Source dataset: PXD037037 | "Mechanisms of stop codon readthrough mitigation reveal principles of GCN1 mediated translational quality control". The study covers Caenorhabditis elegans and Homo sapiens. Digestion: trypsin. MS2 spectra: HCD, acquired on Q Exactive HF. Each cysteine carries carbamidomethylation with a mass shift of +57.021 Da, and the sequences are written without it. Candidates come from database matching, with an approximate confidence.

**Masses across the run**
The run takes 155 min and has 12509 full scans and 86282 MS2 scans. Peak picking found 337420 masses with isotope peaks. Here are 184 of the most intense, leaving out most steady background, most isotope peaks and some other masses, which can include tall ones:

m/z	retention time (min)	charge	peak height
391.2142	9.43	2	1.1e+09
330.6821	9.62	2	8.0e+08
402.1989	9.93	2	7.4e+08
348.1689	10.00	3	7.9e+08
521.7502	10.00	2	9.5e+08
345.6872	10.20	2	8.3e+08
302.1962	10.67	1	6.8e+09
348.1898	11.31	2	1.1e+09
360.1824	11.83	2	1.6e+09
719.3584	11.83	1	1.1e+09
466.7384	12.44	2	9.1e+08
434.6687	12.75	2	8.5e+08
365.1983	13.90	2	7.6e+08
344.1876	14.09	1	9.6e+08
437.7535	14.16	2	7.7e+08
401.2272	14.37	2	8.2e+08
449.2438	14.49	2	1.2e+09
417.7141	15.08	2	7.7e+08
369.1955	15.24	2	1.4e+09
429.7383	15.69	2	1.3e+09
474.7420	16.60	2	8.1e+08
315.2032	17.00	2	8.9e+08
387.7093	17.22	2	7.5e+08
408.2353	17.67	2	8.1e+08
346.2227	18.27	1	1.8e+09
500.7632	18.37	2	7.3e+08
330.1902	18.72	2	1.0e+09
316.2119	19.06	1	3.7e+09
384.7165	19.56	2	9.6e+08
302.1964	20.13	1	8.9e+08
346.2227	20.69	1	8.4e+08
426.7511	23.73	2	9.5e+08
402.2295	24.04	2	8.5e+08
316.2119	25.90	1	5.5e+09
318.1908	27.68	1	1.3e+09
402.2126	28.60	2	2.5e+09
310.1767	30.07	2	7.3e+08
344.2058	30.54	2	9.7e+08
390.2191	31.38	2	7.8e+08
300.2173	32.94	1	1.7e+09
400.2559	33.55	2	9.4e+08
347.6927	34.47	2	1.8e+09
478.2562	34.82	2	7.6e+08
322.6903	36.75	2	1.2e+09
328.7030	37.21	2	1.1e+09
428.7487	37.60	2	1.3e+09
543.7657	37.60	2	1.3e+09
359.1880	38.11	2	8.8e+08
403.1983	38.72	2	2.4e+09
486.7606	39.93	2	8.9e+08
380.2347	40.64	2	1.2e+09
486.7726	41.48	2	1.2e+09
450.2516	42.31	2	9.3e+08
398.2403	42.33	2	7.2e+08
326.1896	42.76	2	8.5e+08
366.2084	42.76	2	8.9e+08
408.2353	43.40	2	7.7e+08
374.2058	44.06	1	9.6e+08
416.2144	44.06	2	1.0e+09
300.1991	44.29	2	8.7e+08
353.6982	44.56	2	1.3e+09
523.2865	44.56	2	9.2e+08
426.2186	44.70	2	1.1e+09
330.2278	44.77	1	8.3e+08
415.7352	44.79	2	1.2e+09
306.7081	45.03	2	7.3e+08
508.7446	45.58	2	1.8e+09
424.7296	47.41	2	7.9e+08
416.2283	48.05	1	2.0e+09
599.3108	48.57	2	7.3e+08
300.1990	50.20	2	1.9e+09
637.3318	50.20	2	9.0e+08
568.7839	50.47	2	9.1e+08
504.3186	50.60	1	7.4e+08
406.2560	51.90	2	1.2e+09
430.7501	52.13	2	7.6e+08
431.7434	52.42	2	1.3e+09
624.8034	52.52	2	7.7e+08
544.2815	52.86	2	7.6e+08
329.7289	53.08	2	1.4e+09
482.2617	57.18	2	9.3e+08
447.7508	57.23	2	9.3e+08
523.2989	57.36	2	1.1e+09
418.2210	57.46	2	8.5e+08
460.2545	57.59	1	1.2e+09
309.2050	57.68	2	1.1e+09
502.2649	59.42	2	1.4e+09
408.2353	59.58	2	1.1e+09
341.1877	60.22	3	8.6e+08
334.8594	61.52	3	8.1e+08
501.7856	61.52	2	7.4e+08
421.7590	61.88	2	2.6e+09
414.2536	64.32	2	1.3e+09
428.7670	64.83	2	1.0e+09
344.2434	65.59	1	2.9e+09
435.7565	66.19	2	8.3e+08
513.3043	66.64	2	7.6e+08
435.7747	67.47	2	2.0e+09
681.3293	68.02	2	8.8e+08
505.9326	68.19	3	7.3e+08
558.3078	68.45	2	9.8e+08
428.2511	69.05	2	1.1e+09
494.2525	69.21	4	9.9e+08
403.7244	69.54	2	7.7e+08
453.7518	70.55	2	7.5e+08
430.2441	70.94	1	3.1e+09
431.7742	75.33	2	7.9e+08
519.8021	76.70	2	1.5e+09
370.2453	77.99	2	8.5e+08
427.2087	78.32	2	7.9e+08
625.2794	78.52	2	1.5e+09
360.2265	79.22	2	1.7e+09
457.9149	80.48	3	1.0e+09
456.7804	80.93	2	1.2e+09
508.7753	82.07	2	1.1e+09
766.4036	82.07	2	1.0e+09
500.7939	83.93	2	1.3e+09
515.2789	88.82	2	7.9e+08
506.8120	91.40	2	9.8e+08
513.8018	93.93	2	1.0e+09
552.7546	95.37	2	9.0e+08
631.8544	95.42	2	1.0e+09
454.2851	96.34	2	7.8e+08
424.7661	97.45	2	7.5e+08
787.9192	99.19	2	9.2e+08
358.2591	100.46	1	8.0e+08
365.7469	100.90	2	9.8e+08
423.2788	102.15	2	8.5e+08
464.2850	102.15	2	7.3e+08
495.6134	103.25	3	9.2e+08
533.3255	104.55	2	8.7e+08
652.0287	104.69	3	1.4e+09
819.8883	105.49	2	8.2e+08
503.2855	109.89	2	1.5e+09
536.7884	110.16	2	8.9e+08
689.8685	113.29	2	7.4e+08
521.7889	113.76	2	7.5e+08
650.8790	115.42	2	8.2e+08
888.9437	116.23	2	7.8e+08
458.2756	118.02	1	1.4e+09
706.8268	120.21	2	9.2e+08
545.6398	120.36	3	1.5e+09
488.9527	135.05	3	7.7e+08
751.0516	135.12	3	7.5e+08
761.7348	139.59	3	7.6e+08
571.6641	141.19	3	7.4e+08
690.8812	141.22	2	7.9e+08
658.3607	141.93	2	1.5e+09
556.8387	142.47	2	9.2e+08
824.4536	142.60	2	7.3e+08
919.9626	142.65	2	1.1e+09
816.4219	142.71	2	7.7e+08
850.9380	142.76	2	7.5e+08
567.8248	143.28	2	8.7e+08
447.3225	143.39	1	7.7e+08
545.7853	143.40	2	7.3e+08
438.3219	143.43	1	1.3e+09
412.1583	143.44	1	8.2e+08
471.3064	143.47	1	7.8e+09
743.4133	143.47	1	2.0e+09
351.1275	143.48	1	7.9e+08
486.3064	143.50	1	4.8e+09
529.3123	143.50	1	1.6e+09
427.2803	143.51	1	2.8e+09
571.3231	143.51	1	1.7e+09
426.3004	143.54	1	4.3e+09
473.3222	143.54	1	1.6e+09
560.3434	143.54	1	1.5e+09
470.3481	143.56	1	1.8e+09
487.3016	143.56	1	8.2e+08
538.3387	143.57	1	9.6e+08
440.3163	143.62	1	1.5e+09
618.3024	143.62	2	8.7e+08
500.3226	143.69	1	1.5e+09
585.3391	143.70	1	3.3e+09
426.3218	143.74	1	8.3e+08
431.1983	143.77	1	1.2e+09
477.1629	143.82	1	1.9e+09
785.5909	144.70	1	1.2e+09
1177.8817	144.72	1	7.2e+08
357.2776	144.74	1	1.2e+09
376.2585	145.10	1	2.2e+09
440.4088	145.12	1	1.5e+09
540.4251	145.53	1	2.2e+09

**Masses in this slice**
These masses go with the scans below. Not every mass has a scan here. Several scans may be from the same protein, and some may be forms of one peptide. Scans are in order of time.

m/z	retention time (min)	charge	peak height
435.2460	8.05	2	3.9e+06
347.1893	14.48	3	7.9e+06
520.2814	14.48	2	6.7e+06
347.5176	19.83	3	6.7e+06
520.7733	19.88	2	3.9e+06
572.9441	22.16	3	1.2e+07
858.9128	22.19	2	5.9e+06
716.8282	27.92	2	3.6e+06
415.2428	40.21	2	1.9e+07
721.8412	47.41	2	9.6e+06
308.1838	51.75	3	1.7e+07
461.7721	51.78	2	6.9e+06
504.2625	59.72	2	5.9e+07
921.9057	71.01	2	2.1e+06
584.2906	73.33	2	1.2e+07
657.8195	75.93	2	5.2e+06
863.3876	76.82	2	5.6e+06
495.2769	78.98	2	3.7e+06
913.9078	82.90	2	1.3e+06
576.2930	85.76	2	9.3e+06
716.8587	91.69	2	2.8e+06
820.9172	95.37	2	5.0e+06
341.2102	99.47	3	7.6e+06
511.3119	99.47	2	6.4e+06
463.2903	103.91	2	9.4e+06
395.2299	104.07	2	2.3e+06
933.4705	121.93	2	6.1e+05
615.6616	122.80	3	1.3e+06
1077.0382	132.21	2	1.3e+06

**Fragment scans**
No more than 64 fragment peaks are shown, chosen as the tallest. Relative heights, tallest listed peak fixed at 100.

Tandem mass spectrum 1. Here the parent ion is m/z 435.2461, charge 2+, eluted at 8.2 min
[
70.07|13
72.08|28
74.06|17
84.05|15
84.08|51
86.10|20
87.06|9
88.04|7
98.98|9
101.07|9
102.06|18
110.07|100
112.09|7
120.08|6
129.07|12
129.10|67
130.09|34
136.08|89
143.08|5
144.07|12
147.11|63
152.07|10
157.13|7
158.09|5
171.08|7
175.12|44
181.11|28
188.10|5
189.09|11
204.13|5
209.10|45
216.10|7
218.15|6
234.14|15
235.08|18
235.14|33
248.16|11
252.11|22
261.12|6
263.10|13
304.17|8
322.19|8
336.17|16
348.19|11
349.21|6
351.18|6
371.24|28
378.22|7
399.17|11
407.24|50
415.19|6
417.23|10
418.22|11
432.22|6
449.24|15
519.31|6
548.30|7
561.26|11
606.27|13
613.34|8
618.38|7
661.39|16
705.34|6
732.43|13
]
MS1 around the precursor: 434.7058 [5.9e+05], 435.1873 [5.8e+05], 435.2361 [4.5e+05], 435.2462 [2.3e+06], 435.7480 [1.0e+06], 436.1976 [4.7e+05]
Proposed sequence: HAIVTGGSK, probability 99%
Source protein: 3-dehydrosphinganine reductase (CELE_Y37E11AM.3, U4PBL3)
Marked peaks: 72.08 immonium V; 74.06 immonium T; 84.08 immonium K-NH3; 86.10 immonium L/I; 110.07 immonium H; 129.10 y1-H2O; 130.09 y1-NH3; 147.11 y1; 181.11 a2; 209.10 b2; 216.10 internal TGG; 234.14 y2; 322.19 b3; 348.19 y4; 449.24 y5; 548.30 y6; 661.39 y7; 732.43 y8

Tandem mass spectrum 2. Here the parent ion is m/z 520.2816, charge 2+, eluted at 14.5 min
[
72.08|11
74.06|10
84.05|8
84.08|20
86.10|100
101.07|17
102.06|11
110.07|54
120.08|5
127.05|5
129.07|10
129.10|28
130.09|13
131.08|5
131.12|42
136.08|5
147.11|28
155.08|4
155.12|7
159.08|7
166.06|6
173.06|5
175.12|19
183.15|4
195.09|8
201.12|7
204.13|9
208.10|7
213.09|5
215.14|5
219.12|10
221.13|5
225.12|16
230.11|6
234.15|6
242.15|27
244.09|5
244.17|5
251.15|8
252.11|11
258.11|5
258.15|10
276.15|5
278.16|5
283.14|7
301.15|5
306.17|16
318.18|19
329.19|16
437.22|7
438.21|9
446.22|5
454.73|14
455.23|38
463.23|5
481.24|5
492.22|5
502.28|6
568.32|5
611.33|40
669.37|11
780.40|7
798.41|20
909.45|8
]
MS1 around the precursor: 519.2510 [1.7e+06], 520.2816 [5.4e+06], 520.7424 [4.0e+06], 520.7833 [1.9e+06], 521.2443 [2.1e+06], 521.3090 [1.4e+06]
Proposed sequence: LQETIHNGK, probability 99%
Source protein: Vacuolar protein sorting-associated protein 13 (vps-13a, Q94010)
Marked peaks: 74.06 immonium T; 84.05 immonium E-H2O; 84.08 immonium K-NH3; 86.10 immonium L/I; 101.07 immonium Q; 102.06 immonium E; 110.07 immonium H; 129.10 y1-H2O; 130.09 y1-NH3; 147.11 y1; 204.13 y2; 215.14 internal TI; 225.12 b2-NH3; 230.11 internal QE-CO; 242.15 b2; 251.15 internal IH; 252.11 internal HN; 258.11 internal QE; 276.15 y5-NH3²⁺; 301.15 y3-NH3; 318.18 y3; 438.21 y4-NH3; 454.73 y8-H2O²⁺; 455.23 y4; 481.24 internal ETIH; 568.32 y5; 669.37 y6; 780.40 y7-H2O; 798.41 y7; 909.45 y8-NH3

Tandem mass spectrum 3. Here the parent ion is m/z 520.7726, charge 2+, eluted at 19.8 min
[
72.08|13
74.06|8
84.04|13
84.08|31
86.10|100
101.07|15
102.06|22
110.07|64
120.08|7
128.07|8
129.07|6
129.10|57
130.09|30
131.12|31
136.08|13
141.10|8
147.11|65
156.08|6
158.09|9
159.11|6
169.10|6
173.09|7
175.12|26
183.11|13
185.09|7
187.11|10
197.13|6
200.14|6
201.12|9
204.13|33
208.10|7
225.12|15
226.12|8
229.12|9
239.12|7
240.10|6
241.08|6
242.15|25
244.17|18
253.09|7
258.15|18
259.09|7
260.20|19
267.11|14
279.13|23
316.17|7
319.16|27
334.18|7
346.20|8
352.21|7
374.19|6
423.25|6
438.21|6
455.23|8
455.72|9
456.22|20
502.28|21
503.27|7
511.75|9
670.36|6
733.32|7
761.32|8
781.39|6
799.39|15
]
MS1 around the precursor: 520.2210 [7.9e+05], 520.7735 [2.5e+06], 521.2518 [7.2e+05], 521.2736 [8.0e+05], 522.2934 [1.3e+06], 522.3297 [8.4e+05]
Against scan 2, the neutral mass is about 0.98 Da heavier. The peaks in common include scan 2's b2, y1 and y2. Moved by the same mass: that scan's y3 to 319.16, y4 to 456.22, y7 to 799.39.
Proposed sequence: LQETIHN(+0.98)GK, probability 99%
Source protein: Vacuolar protein sorting-associated protein 13 (vps-13a, Q94010)
Marked peaks: 74.06 immonium T; 84.04 immonium E-H2O; 84.08 immonium K-NH3; 86.10 immonium L/I; 101.07 immonium Q; 102.06 immonium E; 110.07 immonium H; 129.10 y1-H2O; 130.09 y1-NH3; 147.11 y1; 187.11 y2-NH3; 204.13 y2; 225.12 b2-NH3; 242.15 b2; 253.09 internal HN(+0.98); 319.16 y3; 456.22 y4; 799.39 y7

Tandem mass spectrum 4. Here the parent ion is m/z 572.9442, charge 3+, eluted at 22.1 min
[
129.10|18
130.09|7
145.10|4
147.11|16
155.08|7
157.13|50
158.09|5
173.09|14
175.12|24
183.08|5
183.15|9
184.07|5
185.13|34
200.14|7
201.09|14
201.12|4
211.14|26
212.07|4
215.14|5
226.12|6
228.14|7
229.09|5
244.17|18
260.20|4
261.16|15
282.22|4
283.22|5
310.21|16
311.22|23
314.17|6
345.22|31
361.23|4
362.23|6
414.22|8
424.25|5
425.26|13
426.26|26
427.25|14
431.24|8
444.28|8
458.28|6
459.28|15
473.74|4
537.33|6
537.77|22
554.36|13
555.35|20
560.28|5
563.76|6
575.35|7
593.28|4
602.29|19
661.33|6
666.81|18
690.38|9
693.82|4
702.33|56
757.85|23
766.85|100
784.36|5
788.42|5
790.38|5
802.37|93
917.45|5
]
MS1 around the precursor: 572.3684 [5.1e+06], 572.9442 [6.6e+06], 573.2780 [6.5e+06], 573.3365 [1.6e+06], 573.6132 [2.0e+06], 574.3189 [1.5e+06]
Proposed sequence: LAEAEEQRETEQQR, probability 99%
Source protein: 3-dehydrosphinganine reductase (CELE_Y37E11AM.3, U4PBL3)
Marked peaks: 157.13 a2; 158.09 y1-NH3; 173.09 internal AE-CO; 175.12 y1; 183.08 internal AE-H2O; 185.13 b2; 201.09 internal AE; 314.17 b3; 473.74 y7²⁺; 537.77 y8²⁺; 560.28 y4; 593.28 y9-H2O²⁺; 602.29 y9²⁺; 661.33 y5; 666.81 y10²⁺; 693.82 y11-NH3²⁺; 702.33 y11²⁺; 757.85 y12-H2O²⁺; 766.85 y12²⁺; 790.38 y6; 802.37 y13²⁺

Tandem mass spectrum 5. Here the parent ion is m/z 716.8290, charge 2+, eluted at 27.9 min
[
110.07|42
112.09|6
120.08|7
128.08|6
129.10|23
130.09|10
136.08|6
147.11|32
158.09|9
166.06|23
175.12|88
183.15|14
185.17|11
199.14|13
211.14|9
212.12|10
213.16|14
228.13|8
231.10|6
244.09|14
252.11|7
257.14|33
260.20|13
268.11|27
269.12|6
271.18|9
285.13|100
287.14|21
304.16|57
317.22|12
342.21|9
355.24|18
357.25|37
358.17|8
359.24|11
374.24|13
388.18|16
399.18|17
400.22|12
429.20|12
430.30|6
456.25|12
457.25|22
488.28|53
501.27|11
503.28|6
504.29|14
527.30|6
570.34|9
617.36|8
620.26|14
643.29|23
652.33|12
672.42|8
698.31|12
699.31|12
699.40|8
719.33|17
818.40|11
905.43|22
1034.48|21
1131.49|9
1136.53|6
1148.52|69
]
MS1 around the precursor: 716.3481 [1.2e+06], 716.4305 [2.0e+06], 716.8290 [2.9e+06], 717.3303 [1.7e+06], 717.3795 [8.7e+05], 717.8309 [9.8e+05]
Proposed sequence: FHNESVVSNDER, probability 99%
Source protein: Amino acid transporter (aat-9, Q9NA91)
Marked peaks: 110.07 immonium H; 112.09 immonium R-NH3; 120.08 immonium F; 158.09 y1-NH3; 175.12 y1; 199.14 internal VV; 244.09 internal NE; 252.11 internal HN; 257.14 a2; 285.13 b2; 287.14 y2-NH3; 304.16 y2; 399.18 b3; 620.26 y5; 643.29 y11²⁺; 719.33 y6; 818.40 y7; 905.43 y8; 1034.48 y9; 1131.49 y10-NH3; 1148.52 y10

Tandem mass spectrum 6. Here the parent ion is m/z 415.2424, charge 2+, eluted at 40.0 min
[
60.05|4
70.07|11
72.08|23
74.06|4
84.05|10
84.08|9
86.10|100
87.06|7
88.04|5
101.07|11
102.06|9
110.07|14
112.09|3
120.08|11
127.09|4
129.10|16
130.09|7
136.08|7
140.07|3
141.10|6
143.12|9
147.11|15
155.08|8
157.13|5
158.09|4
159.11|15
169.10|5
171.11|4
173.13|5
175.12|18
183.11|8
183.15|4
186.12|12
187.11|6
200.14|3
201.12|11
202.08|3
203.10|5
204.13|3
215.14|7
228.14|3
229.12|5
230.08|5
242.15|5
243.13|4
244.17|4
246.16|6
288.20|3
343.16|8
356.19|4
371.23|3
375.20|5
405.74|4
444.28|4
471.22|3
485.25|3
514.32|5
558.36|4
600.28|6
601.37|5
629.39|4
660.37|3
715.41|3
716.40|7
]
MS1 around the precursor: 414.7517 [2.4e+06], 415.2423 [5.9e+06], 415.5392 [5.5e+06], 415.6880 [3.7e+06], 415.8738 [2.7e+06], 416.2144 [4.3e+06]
Proposed sequence: LDNLQVK, probability 50%
Source protein: Vacuolar protein sorting-associated protein 13 (vps-13a, Q94010), if the peptide is right
Marked peaks: 72.08 immonium V; 84.05 immonium Q-NH3; 84.08 immonium K-NH3; 86.10 immonium L/I; 87.06 immonium N; 88.04 immonium D; 101.07 immonium Q; 129.10 y1-H2O; 130.09 y1-NH3; 147.11 y1; 201.12 a2; 229.12 b2; 244.17 y4²⁺; 343.16 b3; 356.19 internal NLQ; 471.22 internal DNLQ; 601.37 y5; 716.40 y6

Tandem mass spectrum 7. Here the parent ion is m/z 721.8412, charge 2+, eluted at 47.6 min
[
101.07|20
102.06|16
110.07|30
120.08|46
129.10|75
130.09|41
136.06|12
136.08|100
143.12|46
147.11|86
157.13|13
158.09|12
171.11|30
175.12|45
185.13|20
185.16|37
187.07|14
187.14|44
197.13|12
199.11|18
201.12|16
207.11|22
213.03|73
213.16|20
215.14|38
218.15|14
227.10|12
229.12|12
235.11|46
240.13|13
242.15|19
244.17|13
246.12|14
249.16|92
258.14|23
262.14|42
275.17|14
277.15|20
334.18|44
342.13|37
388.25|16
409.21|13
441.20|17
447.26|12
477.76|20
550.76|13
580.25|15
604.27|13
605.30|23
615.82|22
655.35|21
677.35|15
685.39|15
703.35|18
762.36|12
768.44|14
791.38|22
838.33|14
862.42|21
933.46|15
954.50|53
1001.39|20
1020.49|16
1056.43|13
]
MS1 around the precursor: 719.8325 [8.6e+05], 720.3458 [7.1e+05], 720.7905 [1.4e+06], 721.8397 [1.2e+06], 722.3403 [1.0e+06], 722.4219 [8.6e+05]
Proposed sequence: YASTSAAWSGTGQR, probability 99%
Source protein: Thioredoxin domain-containing protein (CELE_Y55F3AR.2, Q9N357)
Marked peaks: 101.07 immonium Q; 136.08 immonium Y; 158.09 y1-NH3; 175.12 y1; 207.11 a2; 235.11 b2; 605.30 y6; 791.38 y7; 862.42 y8; 933.46 y9; 1020.49 y10

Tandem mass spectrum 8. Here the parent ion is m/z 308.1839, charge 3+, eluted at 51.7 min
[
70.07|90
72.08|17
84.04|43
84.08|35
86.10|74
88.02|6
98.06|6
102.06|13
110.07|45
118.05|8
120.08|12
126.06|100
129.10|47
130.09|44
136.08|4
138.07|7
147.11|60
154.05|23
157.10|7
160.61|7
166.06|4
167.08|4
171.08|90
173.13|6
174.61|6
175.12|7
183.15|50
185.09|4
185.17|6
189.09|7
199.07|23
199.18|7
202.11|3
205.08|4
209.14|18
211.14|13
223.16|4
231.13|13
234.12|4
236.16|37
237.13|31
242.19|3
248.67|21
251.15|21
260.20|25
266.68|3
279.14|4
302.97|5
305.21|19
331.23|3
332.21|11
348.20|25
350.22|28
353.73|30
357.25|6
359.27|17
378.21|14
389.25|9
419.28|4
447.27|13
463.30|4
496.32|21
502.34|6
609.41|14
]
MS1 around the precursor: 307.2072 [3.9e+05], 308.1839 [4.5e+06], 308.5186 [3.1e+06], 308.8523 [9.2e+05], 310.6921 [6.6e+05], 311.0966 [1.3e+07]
Proposed sequence: ESPLHVLK, probability 99%
Source protein: Vacuolar protein sorting-associated protein 13 (vps-13a, Q94010)
Marked peaks: 70.07 immonium P; 72.08 immonium V; 84.04 immonium E-H2O; 84.08 immonium K-NH3; 86.10 immonium L/I; 102.06 a1; 110.07 immonium H; 129.10 y1-H2O; 130.09 y1-NH3; 147.11 y1; 157.10 internal SP-CO; 167.08 internal SP-H2O; 183.15 internal PL-CO; 185.09 internal SP; 189.09 a2; 199.07 b2-H2O; 209.14 internal HV-CO; 211.14 internal PL; 223.16 internal LH-CO; 236.16 y6³⁺; 237.13 internal HV; 242.19 y2-H2O; 248.67 y4²⁺; 251.15 internal LH; 260.20 y2; 305.21 y5²⁺; 348.20 internal PLH; 350.22 internal LHV; 353.73 y6²⁺; 359.27 y3; 447.27 internal PLHV; 463.30 internal LHVL; 496.32 y4; 609.41 y5

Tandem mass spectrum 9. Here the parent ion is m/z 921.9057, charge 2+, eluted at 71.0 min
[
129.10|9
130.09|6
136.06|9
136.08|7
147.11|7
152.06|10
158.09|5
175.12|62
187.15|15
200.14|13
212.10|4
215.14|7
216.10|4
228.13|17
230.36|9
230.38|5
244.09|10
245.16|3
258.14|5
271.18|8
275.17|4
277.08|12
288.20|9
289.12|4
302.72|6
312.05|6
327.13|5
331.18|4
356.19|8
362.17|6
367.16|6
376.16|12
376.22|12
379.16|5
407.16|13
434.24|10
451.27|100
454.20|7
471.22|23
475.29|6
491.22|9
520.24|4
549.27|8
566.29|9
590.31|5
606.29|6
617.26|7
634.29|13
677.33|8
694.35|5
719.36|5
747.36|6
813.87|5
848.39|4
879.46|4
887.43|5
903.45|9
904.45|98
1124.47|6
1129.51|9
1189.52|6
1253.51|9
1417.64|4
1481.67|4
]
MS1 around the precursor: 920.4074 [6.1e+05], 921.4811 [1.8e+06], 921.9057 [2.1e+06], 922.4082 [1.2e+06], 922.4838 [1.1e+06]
Proposed sequence: TIM(+15.99)EVEEM(+15.99)EEDVTQK, probability 90%
Source protein: Vacuolar protein sorting-associated protein 13 (vps-13a, Q94010)
Marked peaks: 129.10 y1-H2O; 130.09 y1-NH3; 147.11 y1; 187.15 a2; 215.14 b2; 258.14 y2-NH3; 275.17 y2; 362.17 b3; 376.22 y3; 475.29 y4; 491.22 b4; 590.31 y5; 719.36 y6; 848.39 b7; 1124.47 y9; 1189.52 y10-CH4SO; 1253.51 b10

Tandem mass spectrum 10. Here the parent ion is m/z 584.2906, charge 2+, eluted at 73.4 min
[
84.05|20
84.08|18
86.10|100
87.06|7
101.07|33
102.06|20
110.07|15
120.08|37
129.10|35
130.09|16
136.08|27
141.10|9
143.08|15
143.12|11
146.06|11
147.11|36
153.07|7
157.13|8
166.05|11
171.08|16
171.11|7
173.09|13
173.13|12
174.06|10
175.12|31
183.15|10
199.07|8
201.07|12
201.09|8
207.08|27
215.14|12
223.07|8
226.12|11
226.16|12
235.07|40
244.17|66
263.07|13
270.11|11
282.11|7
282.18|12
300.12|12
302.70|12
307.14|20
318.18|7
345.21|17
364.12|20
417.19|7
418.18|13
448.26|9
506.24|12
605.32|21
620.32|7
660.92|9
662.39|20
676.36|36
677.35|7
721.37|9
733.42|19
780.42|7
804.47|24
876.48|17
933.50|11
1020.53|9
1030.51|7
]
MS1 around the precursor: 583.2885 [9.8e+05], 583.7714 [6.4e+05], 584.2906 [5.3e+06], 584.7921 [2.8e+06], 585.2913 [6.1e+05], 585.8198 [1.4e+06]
Proposed sequence: M(+15.99)SEAAGLFTPK, probability 99%
Source protein: 3-dehydrosphinganine reductase (CELE_Y37E11AM.3, U4PBL3)
Marked peaks: 84.05 immonium E-H2O; 84.08 immonium K-NH3; 86.10 immonium L/I; 102.06 immonium E; 120.08 immonium F; 129.10 y1-H2O; 130.09 y1-NH3; 147.11 y1; 171.08 b2-CH4SO; 207.08 a2; 226.16 y2-H2O; 235.07 b2; 244.17 y2; 300.12 b3-CH4SO; 318.18 internal GLF; 345.21 y3; 364.12 b3; 662.39 y6; 733.42 y7; 933.50 y9; 1020.53 y10

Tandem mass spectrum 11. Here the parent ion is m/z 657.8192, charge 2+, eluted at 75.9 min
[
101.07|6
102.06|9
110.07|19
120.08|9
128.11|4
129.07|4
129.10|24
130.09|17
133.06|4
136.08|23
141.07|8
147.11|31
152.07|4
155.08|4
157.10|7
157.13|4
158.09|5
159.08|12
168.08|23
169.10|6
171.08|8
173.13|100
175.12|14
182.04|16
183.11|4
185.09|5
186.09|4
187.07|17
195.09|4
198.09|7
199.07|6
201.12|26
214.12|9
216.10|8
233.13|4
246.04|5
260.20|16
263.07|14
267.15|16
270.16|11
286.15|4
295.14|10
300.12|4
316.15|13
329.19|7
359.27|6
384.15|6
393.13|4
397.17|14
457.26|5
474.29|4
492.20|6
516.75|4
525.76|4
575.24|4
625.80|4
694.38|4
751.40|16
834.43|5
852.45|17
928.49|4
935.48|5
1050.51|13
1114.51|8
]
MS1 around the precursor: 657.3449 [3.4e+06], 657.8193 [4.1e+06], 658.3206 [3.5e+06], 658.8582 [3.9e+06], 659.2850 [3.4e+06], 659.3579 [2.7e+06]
Proposed sequence: SIDM(+15.99)TGGYDVIK, probability 99%
Source protein: 3-dehydrosphinganine reductase (CELE_Y37E11AM.3, U4PBL3)
Marked peaks: 129.10 y1-H2O; 130.09 y1-NH3; 136.08 immonium Y; 141.07 internal TG-H2O; 147.11 y1; 159.08 internal TG; 173.13 a2; 183.11 b2-H2O; 198.09 internal TGG-H2O; 201.12 b2; 216.10 internal TGG; 260.20 y2; 263.07 internal DM(+15.99); 316.15 b3; 359.27 y3; 474.29 y4; 694.38 y6; 751.40 y7; 852.45 y8; 935.48 y9-CH4SO; 1050.51 y10-CH4SO; 1114.51 y10

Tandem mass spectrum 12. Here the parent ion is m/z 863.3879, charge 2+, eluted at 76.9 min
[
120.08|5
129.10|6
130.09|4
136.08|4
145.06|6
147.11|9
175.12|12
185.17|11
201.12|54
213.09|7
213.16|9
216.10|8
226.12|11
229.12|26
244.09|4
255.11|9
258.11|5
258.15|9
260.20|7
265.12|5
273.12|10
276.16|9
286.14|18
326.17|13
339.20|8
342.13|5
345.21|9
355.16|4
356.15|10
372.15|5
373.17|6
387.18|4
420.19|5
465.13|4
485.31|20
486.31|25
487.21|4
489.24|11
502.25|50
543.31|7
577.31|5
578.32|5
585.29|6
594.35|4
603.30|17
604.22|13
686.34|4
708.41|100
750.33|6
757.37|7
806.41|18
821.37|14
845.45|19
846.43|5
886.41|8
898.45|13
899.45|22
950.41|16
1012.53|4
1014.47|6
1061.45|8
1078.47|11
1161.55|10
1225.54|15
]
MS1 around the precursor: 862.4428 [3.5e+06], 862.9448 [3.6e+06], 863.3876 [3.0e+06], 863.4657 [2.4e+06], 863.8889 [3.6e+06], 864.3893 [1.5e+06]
Proposed sequence: DIGSQFQEAM(+15.99)TPEEK, probability 99%
Source protein: Vacuolar protein sorting-associated protein 13 (vps-13a, Q94010)
Marked peaks: 120.08 immonium F; 129.10 y1-H2O; 130.09 y1-NH3; 147.11 y1; 201.12 a2; 229.12 b2; 255.11 internal GSQ-H2O; 258.15 a3; 273.12 internal GSQ; 286.14 b3; 355.16 b4-H2O; 356.15 internal PEE; 373.17 b4; 420.19 internal GSQF; 502.25 y4; 585.29 y5-H2O; 603.30 y5; 686.34 y6-CH4SO; 750.33 y6; 757.37 y7-CH4SO; 821.37 y7; 886.41 y8-CH4SO; 950.41 y8; 1014.47 y9-CH4SO; 1061.45 y9-NH3; 1078.47 y9; 1161.55 y10-CH4SO; 1225.54 y10

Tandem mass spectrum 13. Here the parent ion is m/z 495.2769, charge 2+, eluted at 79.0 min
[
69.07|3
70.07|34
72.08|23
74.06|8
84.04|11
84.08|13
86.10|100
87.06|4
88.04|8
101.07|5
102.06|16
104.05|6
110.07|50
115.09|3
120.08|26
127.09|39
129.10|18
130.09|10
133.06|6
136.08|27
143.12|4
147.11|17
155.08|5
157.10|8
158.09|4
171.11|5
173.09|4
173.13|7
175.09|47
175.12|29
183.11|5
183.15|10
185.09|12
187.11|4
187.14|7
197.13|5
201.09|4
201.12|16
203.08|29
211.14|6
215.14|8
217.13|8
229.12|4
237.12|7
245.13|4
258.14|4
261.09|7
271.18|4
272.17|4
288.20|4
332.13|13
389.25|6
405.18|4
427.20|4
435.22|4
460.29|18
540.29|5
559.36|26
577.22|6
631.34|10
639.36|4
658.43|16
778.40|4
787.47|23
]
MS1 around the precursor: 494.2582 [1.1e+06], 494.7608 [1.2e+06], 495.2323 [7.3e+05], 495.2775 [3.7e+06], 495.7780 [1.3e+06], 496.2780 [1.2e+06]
Proposed sequence: AMEVVATLR, probability 99%
Source protein: Vacuolar protein sorting-associated protein 13 (vps-13a, Q94010)
Marked peaks: 72.08 immonium V; 74.06 immonium T; 84.04 immonium E-H2O; 86.10 immonium L/I; 102.06 immonium E; 104.05 immonium M; 143.12 internal VA-CO; 155.08 internal AT-H2O; 158.09 y1-NH3; 171.11 internal VA; 173.09 internal AT; 175.09 a2; 175.12 y1; 187.14 internal TL-CO; 197.13 internal TL-H2O; 201.12 internal EV-CO; 203.08 b2; 215.14 internal TL; 229.12 internal EV; 261.09 internal ME; 271.18 y2-NH3; 288.20 y2; 332.13 b3; 389.25 y3; 460.29 y4; 559.36 y5; 658.43 y6; 787.47 y7

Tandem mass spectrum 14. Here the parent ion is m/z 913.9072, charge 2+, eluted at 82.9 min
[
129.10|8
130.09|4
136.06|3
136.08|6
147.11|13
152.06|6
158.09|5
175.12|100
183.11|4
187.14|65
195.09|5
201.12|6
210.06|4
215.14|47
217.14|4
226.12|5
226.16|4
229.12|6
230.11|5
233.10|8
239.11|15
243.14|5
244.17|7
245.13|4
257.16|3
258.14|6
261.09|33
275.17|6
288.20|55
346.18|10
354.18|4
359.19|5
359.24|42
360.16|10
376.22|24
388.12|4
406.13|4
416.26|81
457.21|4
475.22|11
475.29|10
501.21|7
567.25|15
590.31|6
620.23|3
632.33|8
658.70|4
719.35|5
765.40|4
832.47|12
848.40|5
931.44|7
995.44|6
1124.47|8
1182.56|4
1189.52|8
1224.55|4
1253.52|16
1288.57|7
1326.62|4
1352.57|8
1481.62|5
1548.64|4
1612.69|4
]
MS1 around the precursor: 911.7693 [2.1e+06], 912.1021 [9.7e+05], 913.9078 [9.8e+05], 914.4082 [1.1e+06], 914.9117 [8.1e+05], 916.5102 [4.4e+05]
Compared with scan 9, this peptide measures about 16.00 Da lighter. Recurring here: scan 9's b2, y1, y2, y3, y4, y5, y6 and y9. Moved by the same mass: scan 9's b3 to 346.18, b4 to 475.22.
Proposed sequence: TIMEVEEM(+15.99)EEDVTQK, probability 99%
Source protein: Vacuolar protein sorting-associated protein 13 (vps-13a, Q94010)
Marked peaks: 129.10 y1-H2O; 130.09 y1-NH3; 147.11 y1; 187.14 a2; 215.14 b2; 257.16 y2-H2O; 258.14 y2-NH3; 275.17 y2; 346.18 b3; 359.19 y3-NH3; 360.16 internal MEV; 376.22 y3; 388.12 internal EEM(+15.99)-H2O; 406.13 internal EEM(+15.99); 457.21 b4-H2O; 475.22 b4; 475.29 y4; 590.31 y5; 719.35 y6; 848.40 y7; 931.44 y8-CH4SO; 995.44 y8; 1124.47 y9; 1189.52 y10-CH4SO; 1253.52 y10; 1352.57 y11; 1481.62 y12; 1612.69 y13

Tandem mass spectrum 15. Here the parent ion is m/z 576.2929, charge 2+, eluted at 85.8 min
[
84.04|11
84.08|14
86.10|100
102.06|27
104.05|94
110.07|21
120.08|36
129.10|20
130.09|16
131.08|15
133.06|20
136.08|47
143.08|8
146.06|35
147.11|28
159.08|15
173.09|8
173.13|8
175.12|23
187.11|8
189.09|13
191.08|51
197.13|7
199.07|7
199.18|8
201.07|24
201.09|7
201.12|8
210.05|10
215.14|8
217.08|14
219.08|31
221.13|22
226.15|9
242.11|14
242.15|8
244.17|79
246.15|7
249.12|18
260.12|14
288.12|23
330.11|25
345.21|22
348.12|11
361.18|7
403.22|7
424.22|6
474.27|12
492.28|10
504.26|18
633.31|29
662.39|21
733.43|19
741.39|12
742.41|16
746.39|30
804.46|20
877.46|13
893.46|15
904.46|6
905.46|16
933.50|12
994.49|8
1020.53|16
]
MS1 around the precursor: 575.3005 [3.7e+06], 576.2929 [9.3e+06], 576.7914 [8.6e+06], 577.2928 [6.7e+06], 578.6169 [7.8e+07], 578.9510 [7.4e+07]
Relative to scan 10, this peptide measures about 16.00 Da lighter. The peaks in common include that scan's y1, y2, y3, y6, y7, y9 and y10. Moved by the same mass: that scan's b2 to 219.08, b3 to 348.12.
Proposed sequence: MSEAAGLFTPK, probability 99%
Source protein: 3-dehydrosphinganine reductase (CELE_Y37E11AM.3, U4PBL3)
Marked peaks: 84.04 immonium E-H2O; 84.08 immonium K-NH3; 86.10 immonium L/I; 102.06 immonium E; 104.05 immonium M; 120.08 immonium F; 129.10 y1-H2O; 130.09 y1-NH3; 143.08 internal AA; 147.11 y1; 173.09 internal EA-CO; 189.09 internal SE-CO; 191.08 a2; 199.07 internal SE-H2O; 201.07 b2-H2O; 201.09 internal EA; 217.08 internal SE; 219.08 b2; 221.13 internal FT-CO; 226.15 y2-H2O; 242.15 internal AGL; 244.17 y2; 249.12 internal FT; 288.12 internal SEA; 330.11 b3-H2O; 345.21 y3; 348.12 b3; 474.27 y4-H2O; 492.28 y4; 662.39 y6; 733.43 y7; 804.46 y8; 933.50 y9; 1020.53 y10

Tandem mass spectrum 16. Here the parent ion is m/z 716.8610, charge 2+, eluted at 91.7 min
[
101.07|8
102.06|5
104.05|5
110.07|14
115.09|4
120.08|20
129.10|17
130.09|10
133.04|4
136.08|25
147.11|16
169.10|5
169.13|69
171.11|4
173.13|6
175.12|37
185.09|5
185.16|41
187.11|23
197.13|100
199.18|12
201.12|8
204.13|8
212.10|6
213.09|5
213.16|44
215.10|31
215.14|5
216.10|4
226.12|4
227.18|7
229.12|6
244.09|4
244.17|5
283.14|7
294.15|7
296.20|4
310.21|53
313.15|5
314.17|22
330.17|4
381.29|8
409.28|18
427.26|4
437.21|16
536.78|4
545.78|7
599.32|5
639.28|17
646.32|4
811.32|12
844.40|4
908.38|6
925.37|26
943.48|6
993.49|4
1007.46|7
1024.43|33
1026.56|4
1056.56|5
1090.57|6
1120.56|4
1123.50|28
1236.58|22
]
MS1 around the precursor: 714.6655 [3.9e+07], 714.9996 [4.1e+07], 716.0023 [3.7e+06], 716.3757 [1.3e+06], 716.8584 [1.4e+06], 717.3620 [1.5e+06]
Proposed sequence: PVIVVNGDSDFDR, probability 99%
Source protein: Thioredoxin domain-containing protein (CELE_Y55F3AR.2, Q9N357)
Marked peaks: 120.08 immonium F; 169.13 a2; 175.12 y1; 185.16 internal VI-CO; 197.13 b2; 213.16 internal VI; 310.21 b3; 381.29 a4; 409.28 b4; 437.21 y3; 639.28 y5; 811.32 y7; 925.37 y8; 1024.43 y9; 1123.50 y10; 1236.58 y11

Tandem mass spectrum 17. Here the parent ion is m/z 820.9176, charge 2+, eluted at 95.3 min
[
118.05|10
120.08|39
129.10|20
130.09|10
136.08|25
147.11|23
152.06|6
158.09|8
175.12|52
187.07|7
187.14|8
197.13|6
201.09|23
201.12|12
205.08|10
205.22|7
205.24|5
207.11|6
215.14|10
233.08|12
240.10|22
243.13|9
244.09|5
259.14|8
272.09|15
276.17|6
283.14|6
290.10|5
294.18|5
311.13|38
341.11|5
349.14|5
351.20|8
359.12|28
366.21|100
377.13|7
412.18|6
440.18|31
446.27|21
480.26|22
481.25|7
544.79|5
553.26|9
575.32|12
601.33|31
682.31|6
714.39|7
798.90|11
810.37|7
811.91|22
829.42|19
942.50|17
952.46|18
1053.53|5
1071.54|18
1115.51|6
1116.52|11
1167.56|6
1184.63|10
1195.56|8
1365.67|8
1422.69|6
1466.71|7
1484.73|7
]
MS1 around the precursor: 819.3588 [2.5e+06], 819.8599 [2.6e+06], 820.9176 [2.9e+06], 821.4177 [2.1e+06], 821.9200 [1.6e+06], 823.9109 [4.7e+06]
Proposed sequence: (-17.03)-QQAELEIDREGLTR, probability 99%
Source protein: Vacuolar protein sorting-associated protein 13 (vps-13a, Q94010)
Marked peaks: 158.09 y1-NH3; 175.12 y1; 187.07 internal EG; 187.14 internal LT-CO; 197.13 internal LT-H2O; 201.09 internal AE; 215.14 internal LT; 240.10 b2; 243.13 internal EL; 259.14 y2-NH3; 276.17 y2; 283.14 a3; 311.13 b3; 412.18 a4; 440.18 b4; 446.27 y4; 480.26 y8²⁺; 544.79 y9²⁺; 553.26 b5; 575.32 y5; 601.33 y10²⁺; 682.31 b6; 714.39 y6-NH3; 811.91 p-H2O²⁺; 829.42 y7-NH3; 942.50 y8-NH3; 1071.54 y9-NH3; 1167.56 a10; 1184.63 y10-NH3; 1195.56 b10; 1365.67 b12; 1466.71 b13

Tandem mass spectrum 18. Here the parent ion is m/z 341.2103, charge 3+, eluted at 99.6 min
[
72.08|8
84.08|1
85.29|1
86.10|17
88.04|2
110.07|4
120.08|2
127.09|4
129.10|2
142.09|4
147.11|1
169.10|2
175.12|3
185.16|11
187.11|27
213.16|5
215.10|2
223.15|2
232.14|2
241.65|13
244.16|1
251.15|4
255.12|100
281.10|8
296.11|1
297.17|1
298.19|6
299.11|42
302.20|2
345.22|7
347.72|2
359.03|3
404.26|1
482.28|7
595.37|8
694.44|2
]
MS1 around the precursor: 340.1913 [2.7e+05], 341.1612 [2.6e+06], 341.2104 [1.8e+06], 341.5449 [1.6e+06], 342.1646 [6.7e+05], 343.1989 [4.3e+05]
Proposed sequence: DVIVLHLGR, probability 99%
Source protein: Vacuolar protein sorting-associated protein 13 (vps-13a, Q94010)
Marked peaks: 72.08 immonium V; 86.10 immonium L/I; 88.04 a1; 110.07 immonium H; 175.12 y1; 187.11 a2; 215.10 b2; 232.14 y2; 241.65 y4²⁺; 298.19 y5²⁺; 345.22 y3; 347.72 y6²⁺; 404.26 y7²⁺; 482.28 y4; 595.37 y5; 694.44 y6

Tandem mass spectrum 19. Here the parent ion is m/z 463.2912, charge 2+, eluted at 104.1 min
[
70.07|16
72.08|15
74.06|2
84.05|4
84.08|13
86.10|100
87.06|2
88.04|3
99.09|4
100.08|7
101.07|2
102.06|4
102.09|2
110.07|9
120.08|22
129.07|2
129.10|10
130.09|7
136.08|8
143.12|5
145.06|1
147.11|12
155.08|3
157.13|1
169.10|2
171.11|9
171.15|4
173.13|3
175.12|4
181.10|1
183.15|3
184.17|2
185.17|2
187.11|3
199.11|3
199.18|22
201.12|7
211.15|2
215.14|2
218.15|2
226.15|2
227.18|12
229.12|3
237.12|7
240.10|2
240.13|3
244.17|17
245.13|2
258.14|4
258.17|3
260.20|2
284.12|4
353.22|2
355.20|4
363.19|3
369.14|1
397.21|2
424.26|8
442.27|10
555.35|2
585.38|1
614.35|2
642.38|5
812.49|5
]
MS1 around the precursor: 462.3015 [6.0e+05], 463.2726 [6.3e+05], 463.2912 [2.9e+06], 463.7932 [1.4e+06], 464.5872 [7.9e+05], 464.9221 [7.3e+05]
Proposed sequence: LGLSIPTPK, probability 99%
Source protein: Vacuolar protein sorting-associated protein 13 (vps-13a, Q94010)
Marked peaks: 70.07 immonium P; 74.06 immonium T; 84.08 immonium K-NH3; 86.10 immonium L/I; 129.10 y1-H2O; 130.09 y1-NH3; 143.12 a2; 147.11 y1; 171.11 b2; 173.13 internal LS-CO; 181.10 internal PT-H2O; 183.15 internal IP-CO; 199.11 internal PT; 201.12 internal LS; 211.15 internal IP; 226.15 y2-H2O; 240.13 internal GLS-H2O; 244.17 y2; 258.14 internal GLS; 353.22 b4-H2O; 424.26 y4-H2O; 442.27 y4; 555.35 y5; 642.38 y6; 812.49 y8

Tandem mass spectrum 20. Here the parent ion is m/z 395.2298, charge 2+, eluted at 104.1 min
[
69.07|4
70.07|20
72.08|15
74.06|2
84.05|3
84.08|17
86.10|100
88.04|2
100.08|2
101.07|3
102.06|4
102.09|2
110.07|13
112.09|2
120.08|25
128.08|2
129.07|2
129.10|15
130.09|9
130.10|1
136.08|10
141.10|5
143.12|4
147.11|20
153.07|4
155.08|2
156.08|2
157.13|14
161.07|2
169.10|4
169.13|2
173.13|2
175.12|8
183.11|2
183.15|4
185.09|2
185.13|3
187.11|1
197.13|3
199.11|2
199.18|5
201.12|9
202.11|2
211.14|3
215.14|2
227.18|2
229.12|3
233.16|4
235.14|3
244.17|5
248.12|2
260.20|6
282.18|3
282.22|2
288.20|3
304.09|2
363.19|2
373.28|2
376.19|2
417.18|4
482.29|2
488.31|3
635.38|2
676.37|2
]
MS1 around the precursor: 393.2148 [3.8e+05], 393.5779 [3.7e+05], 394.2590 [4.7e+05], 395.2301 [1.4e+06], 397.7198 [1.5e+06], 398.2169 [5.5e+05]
Proposed sequence: unidentified

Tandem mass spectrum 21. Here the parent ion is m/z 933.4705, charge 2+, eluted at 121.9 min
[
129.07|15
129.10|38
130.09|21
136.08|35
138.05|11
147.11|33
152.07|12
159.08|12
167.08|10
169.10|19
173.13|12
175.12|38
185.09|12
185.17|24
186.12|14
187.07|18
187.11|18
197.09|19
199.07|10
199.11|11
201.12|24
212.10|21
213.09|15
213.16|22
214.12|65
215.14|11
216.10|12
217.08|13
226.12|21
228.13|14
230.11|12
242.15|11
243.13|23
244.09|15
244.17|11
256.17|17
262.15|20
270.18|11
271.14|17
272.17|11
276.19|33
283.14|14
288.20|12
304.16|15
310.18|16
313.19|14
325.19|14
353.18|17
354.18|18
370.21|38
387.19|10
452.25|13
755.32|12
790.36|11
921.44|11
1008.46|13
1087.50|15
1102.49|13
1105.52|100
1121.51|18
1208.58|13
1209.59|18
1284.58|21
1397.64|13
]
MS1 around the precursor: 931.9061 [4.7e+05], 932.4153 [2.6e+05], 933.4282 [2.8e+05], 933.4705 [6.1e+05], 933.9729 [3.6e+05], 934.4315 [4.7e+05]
Proposed sequence: VNVGVLYP(+15.99)PNTDTEGFK, probability 35%
Source protein: 3-dehydrosphinganine reductase (CELE_Y37E11AM.3, U4PBL3), if the peptide is right
Marked peaks: 129.10 y1-H2O; 130.09 y1-NH3; 136.08 immonium Y; 147.11 y1; 186.12 a2; 197.09 b2-NH3; 214.12 b2; 256.17 internal VGV; 270.18 internal GVL; 271.14 internal NVG; 313.19 b3; 353.18 b4-NH3; 370.21 b4; 452.25 b5-NH3; 1008.46 y9; 1121.51 y10; 1284.58 y11; 1397.64 y12

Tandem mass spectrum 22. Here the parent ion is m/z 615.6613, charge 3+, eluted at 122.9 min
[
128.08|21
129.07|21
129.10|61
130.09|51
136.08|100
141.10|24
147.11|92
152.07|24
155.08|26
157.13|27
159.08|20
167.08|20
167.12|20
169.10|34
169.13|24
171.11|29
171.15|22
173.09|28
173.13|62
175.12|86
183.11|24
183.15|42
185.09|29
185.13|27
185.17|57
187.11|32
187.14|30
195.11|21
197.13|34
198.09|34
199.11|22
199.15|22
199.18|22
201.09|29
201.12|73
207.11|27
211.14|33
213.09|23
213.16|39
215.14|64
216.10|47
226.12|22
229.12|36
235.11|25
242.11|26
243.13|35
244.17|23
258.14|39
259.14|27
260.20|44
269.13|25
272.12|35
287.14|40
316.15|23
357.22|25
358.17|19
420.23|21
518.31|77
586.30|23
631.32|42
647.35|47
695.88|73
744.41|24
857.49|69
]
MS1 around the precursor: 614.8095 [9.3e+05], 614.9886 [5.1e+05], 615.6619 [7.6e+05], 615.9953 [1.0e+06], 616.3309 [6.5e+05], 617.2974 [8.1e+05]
Proposed sequence: ASGAAPPPAGPNPLEPVFR, probability 99%
Source protein: Thioredoxin domain-containing protein (CELE_Y55F3AR.2, Q9N357)
Marked peaks: 159.08 b2; 175.12 y1; 198.09 b3-H2O; 216.10 b3; 226.12 internal PAG; 259.14 a4; 269.13 b4-H2O; 287.14 b4; 358.17 b5; 420.23 internal PPPAG; 518.31 y4; 631.32 b8-H2O; 647.35 y5; 695.88 y13²⁺; 744.41 y14²⁺; 857.49 y7

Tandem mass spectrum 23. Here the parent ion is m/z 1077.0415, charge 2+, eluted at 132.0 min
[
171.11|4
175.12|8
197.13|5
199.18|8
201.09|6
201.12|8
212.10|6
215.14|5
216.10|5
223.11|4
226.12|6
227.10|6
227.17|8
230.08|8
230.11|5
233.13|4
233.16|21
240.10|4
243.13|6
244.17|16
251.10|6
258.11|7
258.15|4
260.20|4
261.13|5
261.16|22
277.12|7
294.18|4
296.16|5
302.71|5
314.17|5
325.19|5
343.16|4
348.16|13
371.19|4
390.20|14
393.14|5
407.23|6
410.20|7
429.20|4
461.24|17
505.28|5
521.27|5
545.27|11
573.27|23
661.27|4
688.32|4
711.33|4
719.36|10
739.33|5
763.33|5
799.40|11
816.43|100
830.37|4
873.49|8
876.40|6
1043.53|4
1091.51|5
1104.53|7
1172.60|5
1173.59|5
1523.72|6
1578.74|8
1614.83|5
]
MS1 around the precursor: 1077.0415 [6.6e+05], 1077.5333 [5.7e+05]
Proposed sequence: LFEAIDYQENIPPTNYPK as its M+1 isotope, probability 99%
Source protein: Vacuolar protein sorting-associated protein 13 (vps-13a, Q94010)
Marked peaks: 201.09 internal EA; 216.10 internal TN; 230.11 internal QE-CO; 233.16 a2; 240.10 internal QE-H2O; 244.17 y2; 258.11 internal QE; 261.16 b2; 277.12 internal FE; 296.16 internal PPT; 314.17 internal EAI; 325.19 internal NIP; 348.16 internal FEA; 390.20 b3; 407.23 y3; 410.20 internal PPTN; 429.20 internal EAID; 461.24 b4; 521.27 y4; 573.27 internal PPTNY; 719.36 y6; 799.40 y7-NH3; 816.43 y7; 1091.51 b9-H2O; 1172.60 y10; 1578.74 y13

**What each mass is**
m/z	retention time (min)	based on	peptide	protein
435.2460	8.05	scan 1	HAIVTGGSK	3-dehydrosphinganine reductase (U4PBL3)
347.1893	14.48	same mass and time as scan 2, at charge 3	LQETIHNGK	vps-13a
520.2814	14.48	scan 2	LQETIHNGK	vps-13a
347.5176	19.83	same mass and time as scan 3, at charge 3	LQETIHN(+0.98)GK	vps-13a
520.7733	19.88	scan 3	LQETIHN(+0.98)GK	vps-13a
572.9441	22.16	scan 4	LAEAEEQRETEQQR	3-dehydrosphinganine reductase (U4PBL3)
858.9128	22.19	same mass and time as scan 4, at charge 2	LAEAEEQRETEQQR	3-dehydrosphinganine reductase (U4PBL3)
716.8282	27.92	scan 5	FHNESVVSNDER	aat-9
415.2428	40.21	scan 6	LDNLQVK (uncertain)	vps-13a, if the peptide is right
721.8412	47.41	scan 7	YASTSAAWSGTGQR	Thioredoxin domain-containing protein (Q9N357)
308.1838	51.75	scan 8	ESPLHVLK	vps-13a
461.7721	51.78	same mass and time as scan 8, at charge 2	ESPLHVLK	vps-13a
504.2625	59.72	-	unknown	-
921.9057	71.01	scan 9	TIM(+15.99)EVEEM(+15.99)EEDVTQK	vps-13a
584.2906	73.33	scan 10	M(+15.99)SEAAGLFTPK	3-dehydrosphinganine reductase (U4PBL3)
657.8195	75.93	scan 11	SIDM(+15.99)TGGYDVIK	3-dehydrosphinganine reductase (U4PBL3)
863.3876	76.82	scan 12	DIGSQFQEAM(+15.99)TPEEK	vps-13a
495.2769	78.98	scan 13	AMEVVATLR	vps-13a
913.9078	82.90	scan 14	TIMEVEEM(+15.99)EEDVTQK	vps-13a
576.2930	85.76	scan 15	MSEAAGLFTPK	3-dehydrosphinganine reductase (U4PBL3)
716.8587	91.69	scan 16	PVIVVNGDSDFDR	Thioredoxin domain-containing protein (Q9N357)
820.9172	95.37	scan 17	(-17.03)-QQAELEIDREGLTR	vps-13a
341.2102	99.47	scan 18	DVIVLHLGR	vps-13a
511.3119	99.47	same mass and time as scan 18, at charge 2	DVIVLHLGR	vps-13a
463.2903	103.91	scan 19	LGLSIPTPK	vps-13a
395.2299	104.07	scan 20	unknown	-
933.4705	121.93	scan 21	VNVGVLYP(+15.99)PNTDTEGFK (only a guess)	3-dehydrosphinganine reductase (U4PBL3), if the peptide is right
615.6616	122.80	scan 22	ASGAAPPPAGPNPLEPVFR	Thioredoxin domain-containing protein (Q9N357)
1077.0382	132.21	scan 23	LFEAIDYQENIPPTNYPK as its M+1 isotope	vps-13a

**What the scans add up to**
- Scans 1, 4, 10, 11 and 15: 4 peptides of 3-dehydrosphinganine reductase (CELE_Y37E11AM.3, U4PBL3). These scans cover residues 40-48, 99-110, 246-256 and 331-344 of its 347 residues. Scan 21 may belong here too.
- Scans 2, 3, 8, 9, 12, 13, 14, 17, 18, 19 and 23: 9 peptides of Vacuolar protein sorting-associated protein 13 (vps-13a, Q94010). These scans cover residues 233-241, 405-418, 450-464, 467-484, 723-730, 775-783, 809-823, 1081-1089 and 1225-1233 of its 3212 residues. Scan 6 may belong here too.
- Scans 7, 16 and 22: 3 peptides of Thioredoxin domain-containing protein (CELE_Y55F3AR.2, Q9N357). These scans cover residues 2-14, 105-118 and 138-156 of its 254 residues.